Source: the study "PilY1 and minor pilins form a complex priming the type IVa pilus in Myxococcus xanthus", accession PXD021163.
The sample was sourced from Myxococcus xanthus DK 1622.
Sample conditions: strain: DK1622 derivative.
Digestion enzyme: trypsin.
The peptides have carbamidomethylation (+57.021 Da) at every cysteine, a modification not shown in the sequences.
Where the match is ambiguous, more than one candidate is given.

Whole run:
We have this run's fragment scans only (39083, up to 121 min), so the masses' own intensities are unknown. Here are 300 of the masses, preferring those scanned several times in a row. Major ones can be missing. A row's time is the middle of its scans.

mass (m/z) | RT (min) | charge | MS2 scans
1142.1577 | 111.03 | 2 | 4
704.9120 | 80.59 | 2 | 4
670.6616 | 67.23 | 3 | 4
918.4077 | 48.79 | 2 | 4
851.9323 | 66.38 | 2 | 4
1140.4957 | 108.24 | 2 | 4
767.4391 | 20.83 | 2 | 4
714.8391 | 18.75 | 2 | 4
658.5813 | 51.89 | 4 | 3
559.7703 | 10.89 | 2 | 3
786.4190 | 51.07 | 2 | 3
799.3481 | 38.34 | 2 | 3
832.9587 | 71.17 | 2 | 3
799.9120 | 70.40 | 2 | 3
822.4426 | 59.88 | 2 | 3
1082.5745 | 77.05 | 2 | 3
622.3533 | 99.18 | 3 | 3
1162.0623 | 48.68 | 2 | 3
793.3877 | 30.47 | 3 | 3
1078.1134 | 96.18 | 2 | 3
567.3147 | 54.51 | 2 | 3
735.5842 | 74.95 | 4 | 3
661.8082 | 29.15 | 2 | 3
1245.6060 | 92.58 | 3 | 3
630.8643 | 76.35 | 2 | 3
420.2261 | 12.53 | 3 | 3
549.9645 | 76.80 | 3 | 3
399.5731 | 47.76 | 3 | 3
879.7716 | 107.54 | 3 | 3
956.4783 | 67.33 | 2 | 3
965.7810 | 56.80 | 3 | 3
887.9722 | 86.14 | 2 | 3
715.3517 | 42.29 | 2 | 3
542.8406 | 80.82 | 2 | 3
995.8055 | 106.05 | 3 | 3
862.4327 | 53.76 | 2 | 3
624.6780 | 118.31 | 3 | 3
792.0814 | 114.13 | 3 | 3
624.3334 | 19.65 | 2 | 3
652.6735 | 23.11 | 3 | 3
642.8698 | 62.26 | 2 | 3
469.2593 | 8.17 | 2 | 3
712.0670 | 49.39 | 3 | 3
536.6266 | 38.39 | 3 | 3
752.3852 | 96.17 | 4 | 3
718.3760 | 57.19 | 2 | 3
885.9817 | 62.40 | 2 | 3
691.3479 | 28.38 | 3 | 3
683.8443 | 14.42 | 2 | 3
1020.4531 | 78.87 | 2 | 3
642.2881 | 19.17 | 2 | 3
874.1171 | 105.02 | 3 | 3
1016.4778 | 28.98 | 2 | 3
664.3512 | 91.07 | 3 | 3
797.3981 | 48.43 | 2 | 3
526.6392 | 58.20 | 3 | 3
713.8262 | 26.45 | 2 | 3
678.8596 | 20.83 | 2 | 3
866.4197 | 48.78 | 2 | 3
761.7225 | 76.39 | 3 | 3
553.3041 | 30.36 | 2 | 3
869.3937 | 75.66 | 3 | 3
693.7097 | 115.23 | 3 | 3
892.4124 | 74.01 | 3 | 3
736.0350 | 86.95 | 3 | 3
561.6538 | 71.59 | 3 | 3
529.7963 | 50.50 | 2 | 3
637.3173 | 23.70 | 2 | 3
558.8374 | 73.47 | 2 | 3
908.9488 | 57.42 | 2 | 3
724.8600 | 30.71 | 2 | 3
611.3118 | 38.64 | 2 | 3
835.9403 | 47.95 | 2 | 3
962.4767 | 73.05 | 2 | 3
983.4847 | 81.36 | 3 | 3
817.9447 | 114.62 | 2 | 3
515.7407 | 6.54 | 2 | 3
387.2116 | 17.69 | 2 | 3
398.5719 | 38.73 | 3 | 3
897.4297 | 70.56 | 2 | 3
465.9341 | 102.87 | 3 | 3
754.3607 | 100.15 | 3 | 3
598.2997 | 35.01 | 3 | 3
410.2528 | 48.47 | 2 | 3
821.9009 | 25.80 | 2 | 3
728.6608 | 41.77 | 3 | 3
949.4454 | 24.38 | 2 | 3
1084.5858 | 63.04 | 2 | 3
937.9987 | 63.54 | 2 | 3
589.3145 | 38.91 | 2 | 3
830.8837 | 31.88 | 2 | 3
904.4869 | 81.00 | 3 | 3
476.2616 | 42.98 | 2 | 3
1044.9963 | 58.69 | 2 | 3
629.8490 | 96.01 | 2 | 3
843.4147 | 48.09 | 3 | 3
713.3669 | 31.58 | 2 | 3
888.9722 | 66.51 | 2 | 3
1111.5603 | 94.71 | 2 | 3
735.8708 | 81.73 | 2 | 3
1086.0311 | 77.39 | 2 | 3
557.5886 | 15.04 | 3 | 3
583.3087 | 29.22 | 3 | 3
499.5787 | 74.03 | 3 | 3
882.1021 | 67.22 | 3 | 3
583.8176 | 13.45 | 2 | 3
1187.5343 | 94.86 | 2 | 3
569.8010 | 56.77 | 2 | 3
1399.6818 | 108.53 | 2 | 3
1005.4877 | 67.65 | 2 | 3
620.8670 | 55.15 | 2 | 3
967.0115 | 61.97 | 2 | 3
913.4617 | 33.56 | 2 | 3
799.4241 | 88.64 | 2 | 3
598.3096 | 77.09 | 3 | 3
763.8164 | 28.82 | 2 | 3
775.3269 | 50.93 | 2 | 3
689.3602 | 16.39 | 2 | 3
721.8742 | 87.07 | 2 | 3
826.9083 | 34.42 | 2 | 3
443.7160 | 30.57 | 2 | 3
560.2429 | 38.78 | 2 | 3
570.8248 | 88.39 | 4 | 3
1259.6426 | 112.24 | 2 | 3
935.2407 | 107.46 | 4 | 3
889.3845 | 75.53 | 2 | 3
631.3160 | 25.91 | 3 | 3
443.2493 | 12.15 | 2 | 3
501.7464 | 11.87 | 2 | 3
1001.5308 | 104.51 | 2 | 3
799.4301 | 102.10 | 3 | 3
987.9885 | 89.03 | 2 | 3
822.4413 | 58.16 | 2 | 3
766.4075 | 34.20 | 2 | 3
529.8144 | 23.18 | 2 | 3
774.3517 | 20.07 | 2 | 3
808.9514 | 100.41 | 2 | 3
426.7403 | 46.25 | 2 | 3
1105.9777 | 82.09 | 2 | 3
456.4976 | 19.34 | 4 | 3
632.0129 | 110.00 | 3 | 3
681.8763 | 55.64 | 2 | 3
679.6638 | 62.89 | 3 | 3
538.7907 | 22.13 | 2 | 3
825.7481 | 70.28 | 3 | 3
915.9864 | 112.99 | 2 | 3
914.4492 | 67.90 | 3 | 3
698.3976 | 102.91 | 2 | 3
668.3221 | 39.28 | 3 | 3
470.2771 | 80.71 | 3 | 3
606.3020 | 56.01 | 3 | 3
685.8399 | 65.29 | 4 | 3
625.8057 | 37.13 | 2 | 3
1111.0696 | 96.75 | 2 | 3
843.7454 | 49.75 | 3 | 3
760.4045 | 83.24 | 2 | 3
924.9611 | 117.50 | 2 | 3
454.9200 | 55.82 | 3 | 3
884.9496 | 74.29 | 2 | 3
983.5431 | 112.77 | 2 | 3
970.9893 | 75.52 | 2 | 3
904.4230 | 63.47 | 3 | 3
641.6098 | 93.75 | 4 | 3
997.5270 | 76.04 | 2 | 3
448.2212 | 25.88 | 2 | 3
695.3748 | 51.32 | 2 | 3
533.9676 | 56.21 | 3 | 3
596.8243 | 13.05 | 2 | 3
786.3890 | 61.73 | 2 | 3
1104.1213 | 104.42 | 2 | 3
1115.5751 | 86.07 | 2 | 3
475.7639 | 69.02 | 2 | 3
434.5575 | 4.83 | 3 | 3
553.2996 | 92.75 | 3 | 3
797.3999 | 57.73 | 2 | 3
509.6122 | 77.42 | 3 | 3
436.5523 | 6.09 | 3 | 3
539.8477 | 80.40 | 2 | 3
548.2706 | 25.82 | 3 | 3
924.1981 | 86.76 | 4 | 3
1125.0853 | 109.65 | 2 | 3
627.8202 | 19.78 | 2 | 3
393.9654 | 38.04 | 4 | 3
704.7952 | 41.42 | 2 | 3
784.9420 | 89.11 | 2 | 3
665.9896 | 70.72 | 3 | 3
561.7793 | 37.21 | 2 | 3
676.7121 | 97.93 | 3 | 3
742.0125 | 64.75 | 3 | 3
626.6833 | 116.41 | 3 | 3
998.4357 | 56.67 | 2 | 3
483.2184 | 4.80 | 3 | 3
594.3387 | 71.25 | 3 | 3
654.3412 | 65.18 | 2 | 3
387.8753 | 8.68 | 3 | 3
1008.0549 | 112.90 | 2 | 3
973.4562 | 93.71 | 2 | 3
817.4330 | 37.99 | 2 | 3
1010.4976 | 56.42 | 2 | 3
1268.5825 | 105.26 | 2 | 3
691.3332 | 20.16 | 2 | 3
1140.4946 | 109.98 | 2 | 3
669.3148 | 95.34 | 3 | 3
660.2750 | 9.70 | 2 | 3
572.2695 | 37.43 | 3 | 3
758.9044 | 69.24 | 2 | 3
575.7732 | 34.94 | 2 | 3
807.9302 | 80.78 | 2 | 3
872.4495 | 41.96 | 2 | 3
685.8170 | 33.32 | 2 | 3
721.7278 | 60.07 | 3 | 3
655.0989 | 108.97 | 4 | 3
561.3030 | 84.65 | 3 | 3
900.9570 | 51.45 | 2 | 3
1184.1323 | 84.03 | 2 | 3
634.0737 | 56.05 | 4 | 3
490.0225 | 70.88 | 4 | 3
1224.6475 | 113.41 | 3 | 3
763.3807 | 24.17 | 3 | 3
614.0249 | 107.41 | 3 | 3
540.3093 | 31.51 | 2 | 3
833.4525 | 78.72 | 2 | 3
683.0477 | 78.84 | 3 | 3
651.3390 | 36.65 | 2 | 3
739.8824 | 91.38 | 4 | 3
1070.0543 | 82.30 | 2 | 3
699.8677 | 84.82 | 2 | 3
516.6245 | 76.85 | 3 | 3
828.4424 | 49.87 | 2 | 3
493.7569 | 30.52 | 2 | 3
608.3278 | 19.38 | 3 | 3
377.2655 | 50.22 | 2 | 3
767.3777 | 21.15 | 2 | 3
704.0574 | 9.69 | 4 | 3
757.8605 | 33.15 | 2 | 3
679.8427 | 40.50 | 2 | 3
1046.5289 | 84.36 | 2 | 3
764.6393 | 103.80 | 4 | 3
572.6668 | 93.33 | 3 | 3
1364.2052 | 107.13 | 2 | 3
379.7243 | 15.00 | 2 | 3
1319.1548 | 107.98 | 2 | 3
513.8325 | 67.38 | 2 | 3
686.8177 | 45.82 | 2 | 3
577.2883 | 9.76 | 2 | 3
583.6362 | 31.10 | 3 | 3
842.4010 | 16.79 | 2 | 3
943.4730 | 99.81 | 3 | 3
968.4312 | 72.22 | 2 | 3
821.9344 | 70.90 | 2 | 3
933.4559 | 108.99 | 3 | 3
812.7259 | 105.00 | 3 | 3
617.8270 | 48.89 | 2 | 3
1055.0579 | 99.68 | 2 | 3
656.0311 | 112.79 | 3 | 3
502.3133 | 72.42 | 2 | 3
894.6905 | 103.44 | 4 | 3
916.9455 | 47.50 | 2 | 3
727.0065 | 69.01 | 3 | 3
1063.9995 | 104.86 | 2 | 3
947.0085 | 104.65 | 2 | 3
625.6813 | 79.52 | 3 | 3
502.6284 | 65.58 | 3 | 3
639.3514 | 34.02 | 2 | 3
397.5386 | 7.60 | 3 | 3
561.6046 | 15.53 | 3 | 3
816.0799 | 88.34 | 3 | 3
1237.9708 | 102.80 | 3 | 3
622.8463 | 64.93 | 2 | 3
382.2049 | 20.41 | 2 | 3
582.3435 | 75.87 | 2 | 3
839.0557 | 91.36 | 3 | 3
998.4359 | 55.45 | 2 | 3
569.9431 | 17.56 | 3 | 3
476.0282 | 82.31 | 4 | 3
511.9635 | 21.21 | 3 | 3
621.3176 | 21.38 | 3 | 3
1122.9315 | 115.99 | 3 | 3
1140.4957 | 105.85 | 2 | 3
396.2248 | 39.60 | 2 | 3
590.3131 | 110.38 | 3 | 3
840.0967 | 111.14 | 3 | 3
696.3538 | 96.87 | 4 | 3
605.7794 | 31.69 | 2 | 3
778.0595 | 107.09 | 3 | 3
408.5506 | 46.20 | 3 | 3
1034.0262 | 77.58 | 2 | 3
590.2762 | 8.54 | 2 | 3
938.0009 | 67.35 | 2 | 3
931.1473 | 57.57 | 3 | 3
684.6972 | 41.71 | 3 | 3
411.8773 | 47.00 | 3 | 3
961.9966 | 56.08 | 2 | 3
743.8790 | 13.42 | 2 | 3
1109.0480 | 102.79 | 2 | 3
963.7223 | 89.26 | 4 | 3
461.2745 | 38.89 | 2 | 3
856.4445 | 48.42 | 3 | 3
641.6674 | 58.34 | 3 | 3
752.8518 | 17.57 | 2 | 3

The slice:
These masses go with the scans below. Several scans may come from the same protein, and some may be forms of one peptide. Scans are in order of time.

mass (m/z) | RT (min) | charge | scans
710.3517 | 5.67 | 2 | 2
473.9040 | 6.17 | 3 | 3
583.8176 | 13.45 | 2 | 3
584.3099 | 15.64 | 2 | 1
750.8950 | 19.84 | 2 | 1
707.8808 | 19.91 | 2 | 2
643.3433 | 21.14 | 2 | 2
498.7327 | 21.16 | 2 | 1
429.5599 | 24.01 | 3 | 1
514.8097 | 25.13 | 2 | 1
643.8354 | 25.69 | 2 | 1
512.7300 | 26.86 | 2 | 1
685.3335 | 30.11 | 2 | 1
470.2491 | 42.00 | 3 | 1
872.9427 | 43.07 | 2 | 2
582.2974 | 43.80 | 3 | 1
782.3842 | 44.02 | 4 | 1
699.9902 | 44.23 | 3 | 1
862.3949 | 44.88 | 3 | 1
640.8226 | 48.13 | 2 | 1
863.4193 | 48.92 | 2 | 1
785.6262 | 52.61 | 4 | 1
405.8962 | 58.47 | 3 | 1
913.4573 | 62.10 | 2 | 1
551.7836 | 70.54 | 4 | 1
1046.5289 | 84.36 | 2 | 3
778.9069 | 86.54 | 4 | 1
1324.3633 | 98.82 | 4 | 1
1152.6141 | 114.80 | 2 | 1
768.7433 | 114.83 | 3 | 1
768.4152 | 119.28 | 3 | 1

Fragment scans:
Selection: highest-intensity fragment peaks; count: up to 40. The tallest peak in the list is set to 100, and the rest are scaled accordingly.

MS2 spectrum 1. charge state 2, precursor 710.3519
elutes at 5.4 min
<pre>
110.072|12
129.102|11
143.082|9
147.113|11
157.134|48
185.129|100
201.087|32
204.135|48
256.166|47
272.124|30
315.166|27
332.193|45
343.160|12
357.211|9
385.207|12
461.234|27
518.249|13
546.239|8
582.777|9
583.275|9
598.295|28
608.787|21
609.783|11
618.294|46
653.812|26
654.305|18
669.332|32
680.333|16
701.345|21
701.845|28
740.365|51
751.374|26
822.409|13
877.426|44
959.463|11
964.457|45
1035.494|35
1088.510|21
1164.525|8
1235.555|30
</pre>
Candidates, best first: {"LAAEASHAAHEQGK": "99%"}
From: DSBA-like thioredoxin domain protein (MXAN_3206, Q1D7G6)
Explained peaks:
110.072,Imm-H
129.102,y1-H2O
143.082,AA internal
147.113,y1
157.134,a2
185.129,b2
201.087,AE internal
204.135,y2
256.166,b3
272.124,AAE internal
315.166,y3-NH3
332.193,y3
343.160,AAEA internal
357.211,a4
385.207,b4
461.234,y4
518.249,y10²⁺
582.777,y11²⁺
583.275,y11²⁺ isotope
598.295,y5
608.787,b12²⁺
609.783,y12-NH3²⁺
618.294,y12²⁺
653.812,y13²⁺
669.332,y6
680.333,b7
701.345,precursor-H2O²⁺
701.845,precursor-NH3²⁺
740.365,y7
751.374,b8
822.409,b9
877.426,y8
959.463,b10
964.457,y9
1035.494,y10
1088.510,b11
1164.525,y11
1235.555,y12

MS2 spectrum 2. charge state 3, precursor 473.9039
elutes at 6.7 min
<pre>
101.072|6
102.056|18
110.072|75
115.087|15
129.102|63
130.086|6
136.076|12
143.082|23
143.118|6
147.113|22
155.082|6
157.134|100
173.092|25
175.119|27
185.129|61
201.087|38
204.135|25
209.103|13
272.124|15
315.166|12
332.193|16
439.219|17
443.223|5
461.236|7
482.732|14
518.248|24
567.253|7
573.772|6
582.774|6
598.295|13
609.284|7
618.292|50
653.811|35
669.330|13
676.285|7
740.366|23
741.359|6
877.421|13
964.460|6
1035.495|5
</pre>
Same neutral mass as scan 1, at another charge. Recurring here: scan 1's y7, y8, y9, y10, y10²⁺, y11²⁺, y12²⁺ and y13²⁺.
Candidates, best first: {"LAAEASHAAHEQGK": "99%"}
From: DSBA-like thioredoxin domain protein (MXAN_3206, Q1D7G6)
Explained peaks:
101.072,Imm-Q
102.056,Imm-E
110.072,Imm-H
115.087,AA-CO internal
129.102,y1-H2O
130.086,y1-NH3
143.082,AA internal
147.113,y1
157.134,a2
173.092,AE-CO internal
185.129,b2
201.087,AE internal
204.135,y2
209.103,HA internal
272.124,AAE internal
315.166,y3-NH3
332.193,y3
439.219,y8²⁺
443.223,y4-H2O
461.236,y4
482.732,y9²⁺
518.248,y10²⁺
573.772,y11-H2O²⁺
582.774,y11²⁺
598.295,y5
609.284,y12-H2O²⁺
618.292,y12²⁺
653.811,y13²⁺
669.330,y6
740.366,y7
877.421,y8
964.460,y9
1035.495,y10

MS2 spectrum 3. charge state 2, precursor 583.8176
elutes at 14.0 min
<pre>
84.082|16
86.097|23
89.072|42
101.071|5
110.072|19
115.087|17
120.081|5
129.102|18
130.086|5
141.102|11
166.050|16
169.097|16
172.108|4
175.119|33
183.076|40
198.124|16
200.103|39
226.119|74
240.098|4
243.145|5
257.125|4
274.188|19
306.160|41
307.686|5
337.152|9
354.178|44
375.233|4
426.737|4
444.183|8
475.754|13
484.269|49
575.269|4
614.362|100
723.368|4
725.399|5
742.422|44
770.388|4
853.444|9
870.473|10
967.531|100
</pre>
Candidates, best first: {"AQPQQPAATVR": "99%"}
From: DSBA-like thioredoxin domain protein (MXAN_3206, Q1D7G6)
Explained peaks:
101.071,Imm-Q
141.102,PA-CO internal
169.097,PA internal
172.108,a2
175.119,y1
183.076,b2-NH3
198.124,QP-CO internal
200.103,b2
226.119,QP internal
257.125,QQ internal
274.188,y2
307.686,y6²⁺
354.178,QPQ internal
375.233,y3
426.737,y8-H2O²⁺
475.754,y9-NH3²⁺
484.269,y9²⁺
614.362,y6
725.399,y7-NH3
742.422,y7
853.444,y8-NH3
870.473,y8
967.531,y9

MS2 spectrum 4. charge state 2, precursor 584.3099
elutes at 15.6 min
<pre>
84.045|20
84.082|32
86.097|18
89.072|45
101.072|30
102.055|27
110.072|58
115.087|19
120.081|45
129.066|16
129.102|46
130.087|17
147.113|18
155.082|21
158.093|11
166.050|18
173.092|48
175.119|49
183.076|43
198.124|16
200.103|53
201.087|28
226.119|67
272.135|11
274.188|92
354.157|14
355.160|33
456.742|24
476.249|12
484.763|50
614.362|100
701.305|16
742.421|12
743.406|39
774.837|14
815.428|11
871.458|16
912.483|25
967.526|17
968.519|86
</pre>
Against scan 3, this peptide measures about 0.98 Da heavier. Shared peaks include scan 3's b2, y1, y2 and y6. Moved by the same mass, divided by the ion's charge: that scan's y7 to 743.406, y8 to 871.458, y9 to 968.519, y9²⁺ to 484.763.
Candidates, best first: {"AQPQQ[Deamidated]PAATVR": "70%", "AQPQ[Deamidated]QPAATVR": "25%"}
Too few site-determining ions to place the modification firmly.
From: DSBA-like thioredoxin domain protein (MXAN_3206, Q1D7G6)
Explained peaks, assuming the first:
84.045,Imm-Q-NH3
101.072,Imm-Q
155.082,AT-H2O internal
158.093,y1-NH3
173.092,AT internal
175.119,y1
183.076,b2-NH3
198.124,QP-CO internal
200.103,b2
226.119,QP internal
274.188,y2
355.160,PQQ[Deamidated] internal
476.249,y9-NH3²⁺
484.763,y9²⁺
614.362,y6
743.406,y7
871.458,y8
968.519,y9

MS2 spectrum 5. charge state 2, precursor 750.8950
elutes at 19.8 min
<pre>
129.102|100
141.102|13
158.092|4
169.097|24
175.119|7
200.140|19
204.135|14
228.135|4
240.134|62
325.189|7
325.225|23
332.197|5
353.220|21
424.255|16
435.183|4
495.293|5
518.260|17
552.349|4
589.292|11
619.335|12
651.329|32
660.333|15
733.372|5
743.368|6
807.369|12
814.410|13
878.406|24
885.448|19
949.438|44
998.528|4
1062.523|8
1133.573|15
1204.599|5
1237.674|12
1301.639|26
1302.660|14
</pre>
Candidates, best first: {"AKPAAIAAM[Oxidation]AAGEQGK": "99%"}
From: DSBA-like thioredoxin domain protein (MXAN_3206, Q1D7G6)
Explained peaks:
129.102,y1-H2O
200.140,b2
204.135,y2
240.134,PAA internal
332.197,y3
353.220,PAAI internal
424.255,PAAIA internal
495.293,PAAIAA internal
518.260,y5
552.349,b6
589.292,y6
619.335,y14-CH4SO²⁺
651.329,y14²⁺
660.333,y7
743.368,y8-CH4SO
807.369,y8
814.410,y9-CH4SO
878.406,y9
885.448,y10-CH4SO
949.438,y10
998.528,y11-CH4SO
1062.523,y11
1133.573,y12
1204.599,y13
1301.639,y14

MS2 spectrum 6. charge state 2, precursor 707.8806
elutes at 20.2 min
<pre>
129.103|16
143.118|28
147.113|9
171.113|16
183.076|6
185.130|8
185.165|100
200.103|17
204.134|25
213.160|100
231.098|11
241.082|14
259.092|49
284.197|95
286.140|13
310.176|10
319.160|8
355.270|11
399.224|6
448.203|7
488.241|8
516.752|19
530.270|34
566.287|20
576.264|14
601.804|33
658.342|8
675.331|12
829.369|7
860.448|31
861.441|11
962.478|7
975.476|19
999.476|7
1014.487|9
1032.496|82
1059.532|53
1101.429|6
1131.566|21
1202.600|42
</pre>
Candidates, best first: unassigned

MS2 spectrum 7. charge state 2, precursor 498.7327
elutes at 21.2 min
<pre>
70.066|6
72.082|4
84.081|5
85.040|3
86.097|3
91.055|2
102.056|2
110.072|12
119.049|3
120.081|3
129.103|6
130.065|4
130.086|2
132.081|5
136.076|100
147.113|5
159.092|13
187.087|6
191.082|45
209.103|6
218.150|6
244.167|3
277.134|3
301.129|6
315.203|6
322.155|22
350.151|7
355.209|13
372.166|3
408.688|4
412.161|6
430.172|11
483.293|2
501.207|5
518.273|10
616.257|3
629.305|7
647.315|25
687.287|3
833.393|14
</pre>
Candidates, best first: {"YWEYHAK": "99%"}
From: DSBA-like thioredoxin domain protein (MXAN_3206, Q1D7G6)
Explained peaks:
84.081,Imm-K-NH3
102.056,Imm-E
110.072,Imm-H
129.103,y1-H2O
130.086,y1-NH3
136.076,Imm-Y
147.113,y1
159.092,Imm-W
209.103,HA internal
218.150,y2
301.129,YH internal
322.155,a2
350.151,b2
355.209,y3
372.166,YHA internal
408.688,y6-NH3²⁺
412.161,EYH-H2O internal
430.172,EYH internal
501.207,EYHA internal
518.273,y4
629.305,y5-H2O
647.315,y5
833.393,y6

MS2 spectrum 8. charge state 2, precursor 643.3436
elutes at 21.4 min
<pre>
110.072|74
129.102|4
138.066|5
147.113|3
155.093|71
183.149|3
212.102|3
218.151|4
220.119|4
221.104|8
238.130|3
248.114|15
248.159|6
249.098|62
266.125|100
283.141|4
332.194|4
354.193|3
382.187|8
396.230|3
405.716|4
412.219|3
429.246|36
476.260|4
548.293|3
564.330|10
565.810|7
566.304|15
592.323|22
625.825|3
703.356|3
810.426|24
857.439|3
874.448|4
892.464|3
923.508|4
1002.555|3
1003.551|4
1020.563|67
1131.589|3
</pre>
Candidates, best first: {"HQPLPFHPNAK": "99%"}
From: DSBA-like thioredoxin domain protein (MXAN_3206, Q1D7G6)
Explained peaks:
110.072,Imm-H
129.102,y1-H2O
147.113,y1
212.102,PN internal
218.151,y2
238.130,a2
248.114,b2-H2O
249.098,b2-NH3
266.125,b2
283.141,PNA internal
332.194,y3
382.187,PFH internal
405.716,y7²⁺
412.219,y4-NH3
429.246,y4
476.260,b4
566.304,y5
592.323,PLPFH internal
703.356,b6-NH3
810.426,y7
857.439,b7
923.508,y8
1020.563,y9
1131.589,y10-NH3

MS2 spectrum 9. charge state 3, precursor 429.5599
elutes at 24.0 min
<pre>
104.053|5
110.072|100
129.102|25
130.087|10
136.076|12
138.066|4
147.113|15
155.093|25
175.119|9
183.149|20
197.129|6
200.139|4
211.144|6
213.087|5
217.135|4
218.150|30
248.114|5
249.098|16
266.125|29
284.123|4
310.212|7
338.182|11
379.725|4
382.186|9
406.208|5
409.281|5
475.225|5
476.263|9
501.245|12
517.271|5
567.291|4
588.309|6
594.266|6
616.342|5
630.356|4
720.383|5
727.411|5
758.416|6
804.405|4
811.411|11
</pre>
Compared with scan 8, this peptide measures about 0.99 Da heavier. The peaks in common include scan 8's b2, b4, y1 and y2. Shifted by that mass, divided by the ion's charge: scan 8's y5 to 567.291, y7 to 811.411, y7²⁺ to 406.208.
Candidates, best first: {"HQPLPFHPN[Deamidated]AK": "98%"}
From: DSBA-like thioredoxin domain protein (MXAN_3206, Q1D7G6)
Explained peaks:
110.072,Imm-H
129.102,y1-H2O
130.087,y1-NH3
147.113,y1
183.149,PL-CO internal
200.139,y2-H2O
211.144,PL internal
213.087,PN[Deamidated] internal
218.150,y2
248.114,b2-H2O
249.098,b2-NH3
266.125,b2
284.123,PN[Deamidated]A internal
382.186,PFH internal
406.208,y7²⁺
476.263,b4
567.291,y5
594.266,PFHPN[Deamidated] internal
720.383,b6
811.411,y7

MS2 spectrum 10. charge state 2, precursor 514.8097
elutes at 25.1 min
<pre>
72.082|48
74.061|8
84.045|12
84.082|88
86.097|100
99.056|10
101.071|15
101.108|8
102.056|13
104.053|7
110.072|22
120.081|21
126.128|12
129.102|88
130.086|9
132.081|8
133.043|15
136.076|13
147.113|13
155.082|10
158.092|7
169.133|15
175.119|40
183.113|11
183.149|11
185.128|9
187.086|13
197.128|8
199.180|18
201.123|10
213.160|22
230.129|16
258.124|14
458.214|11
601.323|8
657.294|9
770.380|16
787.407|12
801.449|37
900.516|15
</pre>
Candidates, best first: {"KVSLEVTPR": "99%"}
From: histidine kinase (MXAN_4244, Q1D4K4)
Explained peaks:
72.082,Imm-V
74.061,Imm-T
84.045,Imm-E-H2O
84.082,Imm-K-NH3
86.097,Imm-L/I
101.108,a1
102.056,Imm-E
158.092,y1-NH3
175.119,y1
601.323,y5
801.449,y7
900.516,y8

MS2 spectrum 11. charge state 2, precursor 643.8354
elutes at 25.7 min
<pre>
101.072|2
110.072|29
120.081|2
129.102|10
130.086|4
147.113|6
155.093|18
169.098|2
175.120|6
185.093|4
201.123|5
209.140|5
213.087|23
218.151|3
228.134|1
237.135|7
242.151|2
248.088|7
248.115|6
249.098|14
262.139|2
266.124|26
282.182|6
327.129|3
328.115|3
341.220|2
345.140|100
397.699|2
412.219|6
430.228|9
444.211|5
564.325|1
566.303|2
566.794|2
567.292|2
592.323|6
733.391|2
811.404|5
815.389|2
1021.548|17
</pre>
The same neutral mass as scan 9, at another charge, but 2 min later. Shared peaks include that scan's b2, y1, y2, y5 and y7.
Candidates, best first: {"HQPLPFHPN[Deamidated]AK": "95%"}
From: DSBA-like thioredoxin domain protein (MXAN_3206, Q1D7G6)
Explained peaks:
101.072,Imm-Q
110.072,Imm-H
120.081,Imm-F
129.102,y1-H2O
130.086,y1-NH3
147.113,y1
201.123,y2-NH3
218.151,y2
248.115,b2-H2O
249.098,b2-NH3
266.124,b2
397.699,y7-NH3²⁺
412.219,y4-H2O
430.228,y4
566.794,y10-NH3²⁺
567.292,y5
592.323,PLPFH internal
811.404,y7
1021.548,y9

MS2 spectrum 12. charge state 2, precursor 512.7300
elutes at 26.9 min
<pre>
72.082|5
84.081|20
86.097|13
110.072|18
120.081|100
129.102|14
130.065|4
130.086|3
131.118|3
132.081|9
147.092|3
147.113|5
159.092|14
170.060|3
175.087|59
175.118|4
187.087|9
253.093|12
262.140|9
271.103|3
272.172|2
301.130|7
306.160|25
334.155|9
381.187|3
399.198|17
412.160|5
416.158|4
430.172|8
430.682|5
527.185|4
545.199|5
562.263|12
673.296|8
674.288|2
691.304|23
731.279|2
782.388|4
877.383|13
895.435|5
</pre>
Candidates, best first: {"FWEYHDK": "99%"}
From: DSBA-like thioredoxin domain protein (MXAN_3206, Q1D7G6)
Explained peaks:
84.081,Imm-K-NH3
110.072,Imm-H
120.081,Imm-F
129.102,y1-H2O
130.086,y1-NH3
147.113,y1
159.092,Imm-W
253.093,HD internal
262.140,y2
301.130,YH internal
306.160,a2
334.155,b2
381.187,y3-H2O
399.198,y3
412.160,EYH-H2O internal
416.158,YHD internal
430.172,EYH internal
430.682,y6-NH3²⁺
545.199,EYHD internal
562.263,y4
673.296,y5-H2O
691.304,y5
877.383,y6

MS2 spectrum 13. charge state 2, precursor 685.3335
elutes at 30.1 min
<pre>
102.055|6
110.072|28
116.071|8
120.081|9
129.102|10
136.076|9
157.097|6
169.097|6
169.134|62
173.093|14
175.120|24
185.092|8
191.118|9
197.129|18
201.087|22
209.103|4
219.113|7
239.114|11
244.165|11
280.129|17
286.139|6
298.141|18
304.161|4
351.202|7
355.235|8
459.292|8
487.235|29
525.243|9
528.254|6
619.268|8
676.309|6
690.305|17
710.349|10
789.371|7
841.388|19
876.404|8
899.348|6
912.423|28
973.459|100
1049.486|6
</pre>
Candidates, best first: {"EAPVPSVAGEEER": "99%"}
From: histidine kinase (MXAN_4244, Q1D4K4)
Explained peaks:
102.055,a1
157.097,PS-CO internal
169.097,AP internal
169.134,PV-CO internal
173.093,a2
175.120,y1
185.092,PS internal
197.129,PV internal
201.087,b2
280.129,b3-H2O
298.141,b3
304.161,y2
487.235,y9²⁺
528.254,y10-NH3²⁺
619.268,y5
690.305,y6
789.371,y7
876.404,y8
973.459,y9

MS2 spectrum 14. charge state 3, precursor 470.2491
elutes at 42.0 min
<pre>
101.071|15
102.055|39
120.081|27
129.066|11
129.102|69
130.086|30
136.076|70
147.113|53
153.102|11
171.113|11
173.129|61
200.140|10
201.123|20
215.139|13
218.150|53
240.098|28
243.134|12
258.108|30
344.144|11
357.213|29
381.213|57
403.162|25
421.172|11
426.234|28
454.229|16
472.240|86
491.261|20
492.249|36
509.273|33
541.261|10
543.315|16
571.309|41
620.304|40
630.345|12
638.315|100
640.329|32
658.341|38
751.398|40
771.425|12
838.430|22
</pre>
Candidates, best first: {"KLDDVSLEQYAK": "99%"}
From: DSBA-like thioredoxin domain protein (MXAN_3206, Q1D7G6)
Explained peaks:
101.071,Imm-Q
102.055,Imm-E
129.102,y1-H2O
130.086,y1-NH3
136.076,Imm-Y
147.113,y1
200.140,y2-H2O
201.123,y2-NH3
215.139,LE-CO internal
218.150,y2
240.098,EQ-H2O internal
243.134,LE internal
258.108,EQ internal
344.144,LDD internal
357.213,b3
381.213,y3
403.162,EQY-H2O internal
421.172,EQY internal
454.229,b4-H2O
472.240,b4
491.261,y4-H2O
492.249,y4-NH3
509.273,y4
543.315,a5
571.309,b5
620.304,y5-H2O
630.345,a6
638.315,y5
640.329,b6-H2O
658.341,b6
751.398,y6
771.425,b7
838.430,y7

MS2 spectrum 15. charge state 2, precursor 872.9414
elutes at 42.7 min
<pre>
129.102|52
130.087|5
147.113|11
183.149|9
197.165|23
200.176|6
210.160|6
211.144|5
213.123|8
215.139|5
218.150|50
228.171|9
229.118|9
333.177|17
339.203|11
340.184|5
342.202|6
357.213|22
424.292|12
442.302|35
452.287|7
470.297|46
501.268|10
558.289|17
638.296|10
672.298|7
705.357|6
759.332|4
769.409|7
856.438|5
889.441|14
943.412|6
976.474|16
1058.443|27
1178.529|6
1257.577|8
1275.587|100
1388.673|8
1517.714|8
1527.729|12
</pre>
Candidates, best first: {"KVEIPSDSPSFGPAN[Deamidated]AK": "99%"}
From: DSBA-like thioredoxin domain protein (MXAN_3206, Q1D7G6)
Explained peaks:
129.102,y1-H2O
130.087,y1-NH3
147.113,y1
200.176,a2
210.160,b2-H2O
211.144,b2-NH3
218.150,y2
228.171,b2
229.118,VE internal
333.177,y3
339.203,b3-H2O
340.184,b3-NH3
342.202,VEI internal
357.213,b3
442.302,a4
452.287,b4-H2O
470.297,b4
501.268,y5
558.289,y6
638.296,y13²⁺
705.357,y7
769.409,b7
856.438,b8
889.441,y9
976.474,y10
1178.529,y12
1257.577,y13-H2O
1275.587,y13
1388.673,y14
1517.714,y15
1527.729,b15

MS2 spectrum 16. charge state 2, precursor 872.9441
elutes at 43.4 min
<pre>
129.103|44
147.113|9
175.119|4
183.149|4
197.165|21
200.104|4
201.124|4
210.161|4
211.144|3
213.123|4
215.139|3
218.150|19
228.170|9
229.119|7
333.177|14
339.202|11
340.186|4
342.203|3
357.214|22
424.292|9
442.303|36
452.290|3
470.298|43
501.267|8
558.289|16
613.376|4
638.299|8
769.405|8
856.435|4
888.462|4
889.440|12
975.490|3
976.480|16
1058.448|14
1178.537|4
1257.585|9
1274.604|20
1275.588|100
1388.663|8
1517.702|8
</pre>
Same precursor as scan 15. Recurring here: scan 15's y6, y9, y10, y12, y13, y13²⁺, y14 and y15.
Candidates, best first: {"KVEIPSDSPSFGPAN[Deamidated]AK": "99%"}
From: DSBA-like thioredoxin domain protein (MXAN_3206, Q1D7G6)
Explained peaks:
129.103,y1-H2O
147.113,y1
201.124,y2-NH3
210.161,b2-H2O
211.144,b2-NH3
218.150,y2
228.170,b2
229.119,VE internal
333.177,y3
339.202,b3-H2O
340.186,b3-NH3
342.203,VEI internal
357.214,b3
442.303,a4
452.290,b4-H2O
470.298,b4
501.267,y5
558.289,y6
638.299,y13²⁺
769.405,b7
856.435,b8
889.440,y9
976.480,y10
1178.537,y12
1257.585,y13-H2O
1275.588,y13
1388.663,y14
1517.702,y15

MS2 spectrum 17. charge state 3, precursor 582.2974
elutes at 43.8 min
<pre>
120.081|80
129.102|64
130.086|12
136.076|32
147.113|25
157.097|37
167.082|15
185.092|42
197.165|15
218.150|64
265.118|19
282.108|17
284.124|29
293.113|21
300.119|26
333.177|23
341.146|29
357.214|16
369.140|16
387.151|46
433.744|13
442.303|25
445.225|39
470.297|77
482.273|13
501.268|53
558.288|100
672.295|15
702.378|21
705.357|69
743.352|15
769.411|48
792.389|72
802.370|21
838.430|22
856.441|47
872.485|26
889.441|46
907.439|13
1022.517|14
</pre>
The same neutral mass as scan 15, in a different charge state. Shared peaks include that scan's b8, y1, y2, y3, y5, y6, y7 and y9.
Candidates, best first: {"KVEIPSDSPSFGPAN[Deamidated]AK": "99%"}
From: DSBA-like thioredoxin domain protein (MXAN_3206, Q1D7G6)
Explained peaks:
120.081,Imm-F
129.102,y1-H2O
130.086,y1-NH3
147.113,y1
157.097,PS-CO internal
167.082,PS-H2O internal
185.092,PS internal
218.150,y2
282.108,PSD-H2O internal
284.124,PAN[Deamidated] internal
300.119,PSD internal
333.177,y3
341.146,GPAN[Deamidated] internal
357.214,b3
387.151,PSDS internal
442.303,a4
445.225,y9²⁺
470.297,b4
501.268,y5
558.288,y6
705.357,y7
769.411,b7
792.389,y8
838.430,b8-H2O
856.441,b8
889.441,y9
1022.517,b10-H2O

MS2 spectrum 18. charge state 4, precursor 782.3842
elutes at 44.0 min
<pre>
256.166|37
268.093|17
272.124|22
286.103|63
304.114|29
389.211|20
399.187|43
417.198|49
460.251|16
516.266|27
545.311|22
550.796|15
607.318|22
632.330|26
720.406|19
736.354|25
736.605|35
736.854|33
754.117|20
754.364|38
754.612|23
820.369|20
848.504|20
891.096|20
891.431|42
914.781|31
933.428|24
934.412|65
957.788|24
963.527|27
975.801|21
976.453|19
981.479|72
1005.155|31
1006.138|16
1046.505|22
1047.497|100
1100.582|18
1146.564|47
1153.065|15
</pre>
Candidates, best first: {"LAAEASHAAHEQGKFWEYHDKLFANQK": "99%"}
From: DSBA-like thioredoxin domain protein (MXAN_3206, Q1D7G6)
Explained peaks:
256.166,b3
272.124,AAE internal
389.211,y3
460.251,y4
550.796,y9²⁺
607.318,y5
632.330,y10²⁺
720.406,y6
736.354,y25⁴⁺
736.605,y25⁴⁺ isotope
736.854,y25⁴⁺ 2nd isotope
754.117,y26⁴⁺
754.364,y26⁴⁺ isotope
754.612,y26⁴⁺ 2nd isotope
848.504,y7
891.096,y22³⁺
891.431,y22³⁺ isotope
914.781,y23³⁺
957.788,y24³⁺
963.527,y8
981.479,y25³⁺
1005.155,y26³⁺
1100.582,y9
1153.065,y18²⁺
Likely also present: DSTLVINCNAEVAR [z=2] - b3 304.114, b4 417.198, b5 516.266, y9 1046.505

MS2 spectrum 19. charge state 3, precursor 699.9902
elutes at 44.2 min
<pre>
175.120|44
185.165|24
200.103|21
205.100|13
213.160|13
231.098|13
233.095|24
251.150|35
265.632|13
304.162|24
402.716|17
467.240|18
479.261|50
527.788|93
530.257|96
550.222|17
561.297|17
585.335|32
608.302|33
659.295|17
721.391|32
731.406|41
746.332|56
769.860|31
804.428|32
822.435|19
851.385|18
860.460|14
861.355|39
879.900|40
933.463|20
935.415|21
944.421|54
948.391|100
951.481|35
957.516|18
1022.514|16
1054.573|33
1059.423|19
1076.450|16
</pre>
Candidates, best first: {"LHLDELTEAQSDSEPEER": "99%"}
From: HDIG domain protein (MXAN_4737, Q1D374)
Explained peaks:
175.120,y1
200.103,AQ internal
231.098,TE internal
251.150,b2
265.632,y4²⁺
304.162,y2
402.716,b7-H2O²⁺
467.240,b8-H2O²⁺
479.261,b4
530.257,y4
608.302,b5
659.295,y5
721.391,b6
746.332,y6
804.428,b7-H2O
822.435,b7
861.355,y7
933.463,b8-H2O
948.391,y8
951.481,b8
1022.514,b9
1059.423,y9-NH3
1076.450,y9

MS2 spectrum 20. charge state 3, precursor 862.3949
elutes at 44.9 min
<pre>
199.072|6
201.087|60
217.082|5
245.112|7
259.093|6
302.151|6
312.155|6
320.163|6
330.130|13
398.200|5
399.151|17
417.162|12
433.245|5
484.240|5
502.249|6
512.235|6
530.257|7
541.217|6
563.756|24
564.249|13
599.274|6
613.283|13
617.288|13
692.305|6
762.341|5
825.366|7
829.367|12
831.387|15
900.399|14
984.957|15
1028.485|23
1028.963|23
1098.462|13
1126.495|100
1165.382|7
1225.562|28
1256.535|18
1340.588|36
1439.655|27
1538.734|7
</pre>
Candidates, best first: {"AEESLSGGSTQVVDVPEAHQEMER": "99%"}
From: HDIG domain protein (MXAN_4737, Q1D374)
Explained peaks:
199.072,ES-H2O internal
201.087,b2
217.082,ES internal
259.093,EE internal
312.155,DVP internal
330.130,b3
399.151,b4-H2O
417.162,b4
512.235,b5-H2O
563.756,y9²⁺
564.249,y4
599.274,b6-H2O
613.283,y10²⁺
617.288,b6
692.305,y5
829.367,y6
900.399,y7
984.957,y18²⁺
1028.485,y19²⁺
1126.495,y9
1225.562,y10
1340.588,y11
1439.655,y12
1538.734,y13

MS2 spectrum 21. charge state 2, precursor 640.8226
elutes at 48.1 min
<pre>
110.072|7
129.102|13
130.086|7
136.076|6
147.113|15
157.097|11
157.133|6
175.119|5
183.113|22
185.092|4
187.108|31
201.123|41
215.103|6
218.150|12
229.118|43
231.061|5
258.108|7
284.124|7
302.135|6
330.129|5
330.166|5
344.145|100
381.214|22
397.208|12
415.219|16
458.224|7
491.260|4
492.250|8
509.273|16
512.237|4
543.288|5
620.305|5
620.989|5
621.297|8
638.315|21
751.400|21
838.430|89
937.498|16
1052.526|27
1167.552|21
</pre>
Compared with scan 14, the neutral mass is about 128.09 Da lighter. The peaks in common include scan 14's y1, y2, y3, y4, y5, y6 and y7. Moved by the same mass: scan 14's b3 to 229.118 (b2 here), b4 to 344.145 (b3 here).
Candidates, best first: {"LDDVSLEQYAK": "99%"}
From: DSBA-like thioredoxin domain protein (MXAN_3206, Q1D7G6)
Explained peaks:
129.102,y1-H2O
130.086,y1-NH3
136.076,Imm-Y
147.113,y1
187.108,VS internal
201.123,a2
215.103,DV internal
218.150,y2
229.118,b2
231.061,DD internal
258.108,EQ internal
284.124,DVS-H2O internal
302.135,DVS internal
330.129,DDV internal
330.166,SLE internal
344.145,b3
381.214,y3
415.219,DVSL internal
458.224,SLEQ internal
491.260,y4-H2O
492.250,y4-NH3
509.273,y4
512.237,b5-H2O
620.305,y5-H2O
638.315,y5
751.400,y6
838.430,y7
937.498,y8
1052.526,y9
1167.552,y10

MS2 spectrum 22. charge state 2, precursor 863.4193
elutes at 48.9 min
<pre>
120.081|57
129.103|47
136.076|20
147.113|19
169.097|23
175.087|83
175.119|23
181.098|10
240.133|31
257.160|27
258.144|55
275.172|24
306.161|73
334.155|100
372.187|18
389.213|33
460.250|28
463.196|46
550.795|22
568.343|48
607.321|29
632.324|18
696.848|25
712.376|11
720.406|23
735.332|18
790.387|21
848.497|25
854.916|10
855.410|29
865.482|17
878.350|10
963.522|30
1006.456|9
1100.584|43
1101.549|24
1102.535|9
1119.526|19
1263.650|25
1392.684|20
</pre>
Compared with scan 12, the neutral mass is about 701.38 Da heavier. The peaks in common include scan 12's b2 and y1. Moved by the same mass: scan 12's y2 to 963.522 (y8 here), y3 to 1100.584 (y9 here), y4 to 1263.650 (y10 here), y5 to 1392.684 (y11 here).
Candidates, best first: {"FWEYHDKLFANQK": "90%"}
From: DSBA-like thioredoxin domain protein (MXAN_3206, Q1D7G6)
Explained peaks:
120.081,Imm-F
129.103,y1-H2O
136.076,Imm-Y
147.113,y1
257.160,y2-H2O
258.144,y2-NH3
275.172,y2
306.161,a2
334.155,b2
372.187,y3-NH3
389.213,y3
460.250,y4
463.196,b3
550.795,y9²⁺
607.321,y5
632.324,y10²⁺
696.848,y11²⁺
720.406,y6
848.497,y7
854.916,precursor-NH3²⁺
878.350,b6
963.522,y8
1006.456,b7
1100.584,y9
1119.526,b8
1263.650,y10
1392.684,y11

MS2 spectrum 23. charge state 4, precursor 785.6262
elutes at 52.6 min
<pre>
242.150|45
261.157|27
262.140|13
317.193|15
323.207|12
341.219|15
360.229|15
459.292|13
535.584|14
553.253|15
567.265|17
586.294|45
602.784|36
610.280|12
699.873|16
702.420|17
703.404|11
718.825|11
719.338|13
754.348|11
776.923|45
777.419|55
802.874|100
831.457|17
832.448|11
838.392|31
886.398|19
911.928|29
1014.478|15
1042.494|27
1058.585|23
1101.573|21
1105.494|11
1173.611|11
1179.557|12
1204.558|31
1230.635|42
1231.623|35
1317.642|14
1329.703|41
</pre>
Candidates, best first: {"VGAEEEVHGPGAAIFAPAGAEHGVANDGPDAAR": "90%"}
From: Cupin domain protein (MXAN_6340, Q1CYQ8)
Explained peaks:
317.193,y3
535.584,y17³⁺
567.265,b12²⁺
586.294,y6
602.784,b13²⁺
718.825,y15²⁺
754.348,y16²⁺
802.874,y17²⁺
838.392,y18²⁺
886.398,y9
911.928,y19²⁺
1042.494,y11
1179.557,y12
1204.558,b13
1317.642,b14

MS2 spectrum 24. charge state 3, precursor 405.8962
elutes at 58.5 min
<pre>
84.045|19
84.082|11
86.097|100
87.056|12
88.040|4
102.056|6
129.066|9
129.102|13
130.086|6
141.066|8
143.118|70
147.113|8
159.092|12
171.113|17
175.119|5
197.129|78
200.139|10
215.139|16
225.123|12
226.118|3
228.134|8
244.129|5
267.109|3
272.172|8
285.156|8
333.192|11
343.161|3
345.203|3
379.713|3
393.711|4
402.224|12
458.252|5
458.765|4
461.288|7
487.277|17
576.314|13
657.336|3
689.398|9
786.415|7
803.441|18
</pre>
Candidates, best first: {"ELGLNLDKWK": "99%"}
From: DSBA-like thioredoxin domain protein (MXAN_3206, Q1D7G6)
Explained peaks:
84.045,Imm-E-H2O
84.082,Imm-K-NH3
86.097,Imm-L/I
87.056,Imm-N
88.040,Imm-D
102.056,a1
129.102,y1-H2O
130.086,y1-NH3
143.118,LG-CO internal
147.113,y1
159.092,Imm-W
171.113,LG internal
200.139,LN-CO internal
215.139,a2
225.123,b2-H2O
228.134,LN internal
244.129,DK internal
285.156,GLN internal
333.192,y2
343.161,NLD internal
345.203,y5²⁺
393.711,y6-NH3²⁺
402.224,y6²⁺
458.765,y7²⁺
461.288,y3
487.277,y8²⁺
576.314,y4
689.398,y5
786.415,y6-NH3
803.441,y6

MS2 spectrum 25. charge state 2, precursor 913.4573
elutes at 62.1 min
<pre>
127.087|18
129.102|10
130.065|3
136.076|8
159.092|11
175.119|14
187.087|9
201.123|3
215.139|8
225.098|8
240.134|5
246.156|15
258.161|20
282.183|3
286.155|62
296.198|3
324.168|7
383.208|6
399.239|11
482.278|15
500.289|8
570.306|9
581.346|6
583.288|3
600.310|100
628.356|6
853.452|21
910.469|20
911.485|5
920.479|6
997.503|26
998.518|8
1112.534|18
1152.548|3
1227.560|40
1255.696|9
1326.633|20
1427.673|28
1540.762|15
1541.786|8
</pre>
Candidates, best first: {"VWLTVDDSGPGVPQEAR": "99%"}
From: histidine kinase (MXAN_4244, Q1D4K4)
Explained peaks:
159.092,Imm-W
175.119,y1
201.123,TV internal
215.139,LT internal
246.156,y2
258.161,a2
286.155,b2
399.239,b3
482.278,b4-H2O
500.289,b4
581.346,b5-H2O
583.288,y5-NH3
600.310,y5
853.452,y8
910.469,y9
997.503,y10
1112.534,y11
1227.560,y12
1326.633,y13
1427.673,y14
1540.762,y15

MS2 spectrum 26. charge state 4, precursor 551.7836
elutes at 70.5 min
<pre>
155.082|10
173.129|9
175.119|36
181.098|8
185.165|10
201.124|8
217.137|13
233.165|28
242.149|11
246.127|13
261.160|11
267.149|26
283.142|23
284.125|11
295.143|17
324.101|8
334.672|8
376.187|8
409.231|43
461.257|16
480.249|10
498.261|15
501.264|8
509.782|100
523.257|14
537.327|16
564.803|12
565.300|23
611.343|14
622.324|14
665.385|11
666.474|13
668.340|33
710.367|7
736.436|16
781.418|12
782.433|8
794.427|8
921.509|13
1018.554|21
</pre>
Candidates, best first: {"FFLDVYCLQPGQAQKPHR": "99%"}
From: Cupin domain protein (MXAN_6340, Q1CYQ8)
Explained peaks:
155.082,PG internal
175.119,y1
233.165,FL-CO internal
242.149,LQ internal
261.160,FL internal
267.149,a2
283.142,QPG internal
295.143,b2
324.101,YC internal
376.187,FLD internal
409.231,y3
461.257,y8²⁺
501.264,y9-NH3²⁺
509.782,y9²⁺
523.257,b4
537.327,y4
565.300,y10-NH3²⁺
622.324,b5
665.385,y5
710.367,y12²⁺
921.509,y8
1018.554,y9

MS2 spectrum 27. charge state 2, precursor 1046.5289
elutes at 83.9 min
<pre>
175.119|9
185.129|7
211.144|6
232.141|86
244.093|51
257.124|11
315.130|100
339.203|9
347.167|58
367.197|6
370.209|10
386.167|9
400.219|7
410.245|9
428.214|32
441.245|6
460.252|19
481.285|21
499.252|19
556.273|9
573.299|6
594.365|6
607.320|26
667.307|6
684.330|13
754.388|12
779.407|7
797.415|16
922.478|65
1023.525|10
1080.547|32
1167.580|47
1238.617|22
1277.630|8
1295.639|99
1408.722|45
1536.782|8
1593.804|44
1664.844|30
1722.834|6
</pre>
Candidates, best first: {"DQALAGQLGASGTPAFFIN[Deamidated]GR": "99%"}
From: DSBA-like thioredoxin domain protein (MXAN_3206, Q1D7G6)
Explained peaks:
175.119,y1
185.129,AL internal
232.141,y2
244.093,b2
257.124,AGQ internal
315.130,b3
347.167,y3
370.209,LAGQ internal
400.219,a4
428.214,b4
460.252,y4
499.252,b5
556.273,b6
607.320,y5
667.307,b7-NH3
684.330,b7
754.388,y6
779.407,b8-H2O
797.415,b8
922.478,y8
1023.525,y9
1080.547,y10
1167.580,y11
1238.617,y12
1277.630,y13-H2O
1295.639,y13
1408.722,y14
1536.782,y15
1593.804,y16
1664.844,y17

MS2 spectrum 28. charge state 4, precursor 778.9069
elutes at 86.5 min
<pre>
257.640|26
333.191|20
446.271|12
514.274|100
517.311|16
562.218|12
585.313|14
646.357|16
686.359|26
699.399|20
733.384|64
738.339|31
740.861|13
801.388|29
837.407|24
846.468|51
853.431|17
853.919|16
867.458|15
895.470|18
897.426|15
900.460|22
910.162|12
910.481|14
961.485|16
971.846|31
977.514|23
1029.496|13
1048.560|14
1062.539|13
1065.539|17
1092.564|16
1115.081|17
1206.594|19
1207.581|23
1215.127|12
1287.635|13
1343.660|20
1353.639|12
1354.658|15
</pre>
Candidates, best first: {"AQGSGLGLSIVHAIVTQHGGSLEVDTAPGGGAR": "90%"}
From: histidine kinase (MXAN_4244, Q1D4K4)
Explained peaks:
257.640,y6²⁺
514.274,y6
585.313,y7
686.359,y8
740.861,y16²⁺
801.388,y9
867.458,b10-NH3
900.460,y10
961.485,y20²⁺
971.846,y31³⁺
977.514,b21-NH3²⁺
1029.496,y11
1065.539,y22²⁺
1115.081,y23²⁺
1215.127,y25²⁺
1343.660,y15

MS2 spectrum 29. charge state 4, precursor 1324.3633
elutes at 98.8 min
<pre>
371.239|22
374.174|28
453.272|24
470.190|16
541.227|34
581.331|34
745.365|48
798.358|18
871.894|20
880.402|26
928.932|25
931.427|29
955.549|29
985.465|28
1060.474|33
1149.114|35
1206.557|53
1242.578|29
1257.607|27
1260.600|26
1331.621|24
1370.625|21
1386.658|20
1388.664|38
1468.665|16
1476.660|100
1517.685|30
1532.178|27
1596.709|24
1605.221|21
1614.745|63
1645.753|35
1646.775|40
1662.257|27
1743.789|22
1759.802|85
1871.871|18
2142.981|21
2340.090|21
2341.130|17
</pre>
Candidates, best first: no confident match

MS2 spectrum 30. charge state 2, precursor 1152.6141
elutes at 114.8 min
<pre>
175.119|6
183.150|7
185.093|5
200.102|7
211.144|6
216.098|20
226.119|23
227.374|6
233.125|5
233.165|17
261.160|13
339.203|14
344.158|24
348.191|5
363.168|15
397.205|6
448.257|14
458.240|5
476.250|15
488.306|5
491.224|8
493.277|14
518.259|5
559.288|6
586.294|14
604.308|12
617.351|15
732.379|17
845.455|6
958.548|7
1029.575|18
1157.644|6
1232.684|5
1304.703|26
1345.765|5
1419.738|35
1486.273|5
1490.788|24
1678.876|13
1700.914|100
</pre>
Candidates, best first: {"FLSGAQPIAN[Deamidated]FQALIDEELVK": "99%"}
From: DSBA-like thioredoxin domain protein (MXAN_3206, Q1D7G6)
Explained peaks:
183.150,PI-CO internal
200.102,AQ internal
211.144,PI internal
216.098,SGA internal
226.119,QP internal
233.165,a2
261.160,b2
339.203,QPI internal
344.158,SGAQ internal
348.191,b3
397.205,PIAN[Deamidated] internal
448.257,a5
458.240,b5-H2O
476.250,b5
488.306,y4
586.294,b6-H2O
604.308,b6
617.351,y5
732.379,y6
845.455,y7
958.548,y8
1029.575,y9
1157.644,y10
1304.703,y11
1419.738,y12
1490.788,y13
1700.914,y15

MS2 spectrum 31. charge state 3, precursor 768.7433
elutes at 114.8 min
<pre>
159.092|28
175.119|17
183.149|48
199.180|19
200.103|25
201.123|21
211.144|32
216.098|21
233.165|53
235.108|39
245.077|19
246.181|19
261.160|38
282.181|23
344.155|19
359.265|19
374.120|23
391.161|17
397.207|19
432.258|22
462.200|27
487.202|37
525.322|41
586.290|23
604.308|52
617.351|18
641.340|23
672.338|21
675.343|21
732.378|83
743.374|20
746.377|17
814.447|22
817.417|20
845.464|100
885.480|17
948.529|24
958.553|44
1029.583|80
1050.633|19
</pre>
Same neutral mass as scan 30, at another charge and at about the same time. Shared peaks include that scan's b2, b6, y5, y6, y7, y8 and y9.
Candidates, best first: {"FLSGAQPIAN[Deamidated]FQALIDEELVK": "85%", "FLSGAQPIANFQALIDEELVK with an M+1 precursor": "5%"}
Deamidation and a 13C precursor both add about 1 Da.
From: DSBA-like thioredoxin domain protein (MXAN_3206, Q1D7G6)
Explained peaks, assuming the first:
183.149,PI-CO internal
200.103,AQ internal
201.123,LS internal
211.144,PI internal
216.098,SGA internal
233.165,a2
245.077,DE internal
246.181,y2
261.160,b2
282.181,PIA internal
344.155,SGAQ internal
359.265,y3
374.120,DEE internal
391.161,N[Deamidated]FQ internal
397.207,PIAN[Deamidated] internal
462.200,AN[Deamidated]FQ internal
487.202,IDEE internal
604.308,b6
617.351,y5
672.338,PIAN[Deamidated]FQ internal
732.378,y6
814.447,b8
845.464,y7
885.480,b9
958.553,y8
1029.583,y9

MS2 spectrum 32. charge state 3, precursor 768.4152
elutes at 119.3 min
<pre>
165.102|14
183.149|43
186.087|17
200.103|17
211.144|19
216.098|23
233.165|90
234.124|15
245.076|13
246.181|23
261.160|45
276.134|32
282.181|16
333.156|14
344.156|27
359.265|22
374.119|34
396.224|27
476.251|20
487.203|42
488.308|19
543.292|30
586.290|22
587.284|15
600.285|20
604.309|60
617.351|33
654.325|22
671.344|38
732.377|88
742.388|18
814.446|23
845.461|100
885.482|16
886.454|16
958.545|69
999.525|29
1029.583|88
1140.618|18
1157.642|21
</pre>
Relative to scan 31, this peptide measures about 0.98 Da lighter. Shared peaks include scan 31's b9, y2, y3, y5, y6, y7, y8 and y9.
Candidates, best first: {"FLSGAQPIANFQALIDEELVK": "99%"}
From: DSBA-like thioredoxin domain protein (MXAN_3206, Q1D7G6)
Explained peaks:
183.149,PI-CO internal
186.087,AN internal
200.103,AQ internal
211.144,PI internal
216.098,SGA internal
233.165,a2
245.076,DE internal
246.181,y2
261.160,b2
276.134,FQ internal
282.181,PIA internal
333.156,ANF internal
344.156,SGAQ internal
359.265,y3
374.119,DEE internal
396.224,PIAN internal
476.251,b5
487.203,IDEE internal
488.308,y4
543.292,PIANF internal
587.284,b6-NH3
604.309,b6
617.351,y5
732.377,y6
814.446,b8
845.461,y7
885.482,b9
958.545,y8
999.525,b10
1029.583,y9
1140.618,y10-NH3
1157.642,y10

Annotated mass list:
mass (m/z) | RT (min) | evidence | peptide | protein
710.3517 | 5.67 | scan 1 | LAAEASHAAHEQGK | DSBA-like thioredoxin domain protein (Q1D7G6)
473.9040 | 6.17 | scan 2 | LAAEASHAAHEQGK | DSBA-like thioredoxin domain protein (Q1D7G6)
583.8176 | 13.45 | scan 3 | AQPQQPAATVR | DSBA-like thioredoxin domain protein (Q1D7G6)
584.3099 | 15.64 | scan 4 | AQPQQ[Deamidated]PAATVR (site uncertain) | DSBA-like thioredoxin domain protein (Q1D7G6)
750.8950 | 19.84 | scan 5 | AKPAAIAAM[Oxidation]AAGEQGK | DSBA-like thioredoxin domain protein (Q1D7G6)
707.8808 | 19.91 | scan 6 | unknown | -
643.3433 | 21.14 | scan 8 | HQPLPFHPNAK | DSBA-like thioredoxin domain protein (Q1D7G6)
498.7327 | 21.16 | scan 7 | YWEYHAK | DSBA-like thioredoxin domain protein (Q1D7G6)
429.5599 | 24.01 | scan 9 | HQPLPFHPN[Deamidated]AK | DSBA-like thioredoxin domain protein (Q1D7G6)
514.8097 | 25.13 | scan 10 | KVSLEVTPR | histidine kinase (Q1D4K4)
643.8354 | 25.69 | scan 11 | HQPLPFHPN[Deamidated]AK | DSBA-like thioredoxin domain protein (Q1D7G6)
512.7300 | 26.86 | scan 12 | FWEYHDK | DSBA-like thioredoxin domain protein (Q1D7G6)
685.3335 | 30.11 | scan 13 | EAPVPSVAGEEER | histidine kinase (Q1D4K4)
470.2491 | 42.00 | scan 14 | KLDDVSLEQYAK | DSBA-like thioredoxin domain protein (Q1D7G6)
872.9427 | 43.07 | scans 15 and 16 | KVEIPSDSPSFGPAN[Deamidated]AK | DSBA-like thioredoxin domain protein (Q1D7G6)
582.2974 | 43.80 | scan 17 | KVEIPSDSPSFGPAN[Deamidated]AK | DSBA-like thioredoxin domain protein (Q1D7G6)
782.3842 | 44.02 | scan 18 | LAAEASHAAHEQGKFWEYHDKLFANQK | DSBA-like thioredoxin domain protein (Q1D7G6)
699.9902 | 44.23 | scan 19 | LHLDELTEAQSDSEPEER | HDIG domain protein (Q1D374)
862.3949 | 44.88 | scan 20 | AEESLSGGSTQVVDVPEAHQEMER | HDIG domain protein (Q1D374)
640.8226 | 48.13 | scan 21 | LDDVSLEQYAK | DSBA-like thioredoxin domain protein (Q1D7G6)
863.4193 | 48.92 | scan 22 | FWEYHDKLFANQK | DSBA-like thioredoxin domain protein (Q1D7G6)
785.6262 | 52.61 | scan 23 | VGAEEEVHGPGAAIFAPAGAEHGVANDGPDAAR | Cupin domain protein (Q1CYQ8)
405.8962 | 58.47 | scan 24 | ELGLNLDKWK | DSBA-like thioredoxin domain protein (Q1D7G6)
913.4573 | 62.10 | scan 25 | VWLTVDDSGPGVPQEAR | histidine kinase (Q1D4K4)
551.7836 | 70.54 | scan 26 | FFLDVYCLQPGQAQKPHR | Cupin domain protein (Q1CYQ8)
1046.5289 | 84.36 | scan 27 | DQALAGQLGASGTPAFFIN[Deamidated]GR | DSBA-like thioredoxin domain protein (Q1D7G6)
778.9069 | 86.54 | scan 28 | AQGSGLGLSIVHAIVTQHGGSLEVDTAPGGGAR | histidine kinase (Q1D4K4)
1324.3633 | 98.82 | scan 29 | unknown | -
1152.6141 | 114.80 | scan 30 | FLSGAQPIAN[Deamidated]FQALIDEELVK | DSBA-like thioredoxin domain protein (Q1D7G6)
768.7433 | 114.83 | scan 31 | FLSGAQPIAN[Deamidated]FQALIDEELVK | DSBA-like thioredoxin domain protein (Q1D7G6)
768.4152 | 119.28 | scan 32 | FLSGAQPIANFQALIDEELVK | DSBA-like thioredoxin domain protein (Q1D7G6)

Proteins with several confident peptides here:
- Scans 1, 2, 3, 4, 5, 7, 8, 9, 11, 12, 14, 15, 16, 17, 18, 21, 22, 24, 27, 30, 31 and 32: 14 peptides of DSBA-like thioredoxin domain protein (MXAN_3206, Q1D7G6). These scans cover residues 14-36, 43-64, 79-120, 150-177 and 215-252 of its 551 residues.
- Scans 10, 13, 25 and 28: 4 peptides of histidine kinase (MXAN_4244, Q1D4K4). These scans cover residues 245-266, 299-315 and 327-359 of its 368 residues.
- Scans 19 and 20: 2 peptides of HDIG domain protein (MXAN_4737, Q1D374). These scans cover residues 134-151 and 254-277 of its 837 residues.
- Scans 23 and 26: 2 peptides of Cupin domain protein (MXAN_6340, Q1CYQ8). These scans cover residues 28-45 and 64-96 of its 108 residues.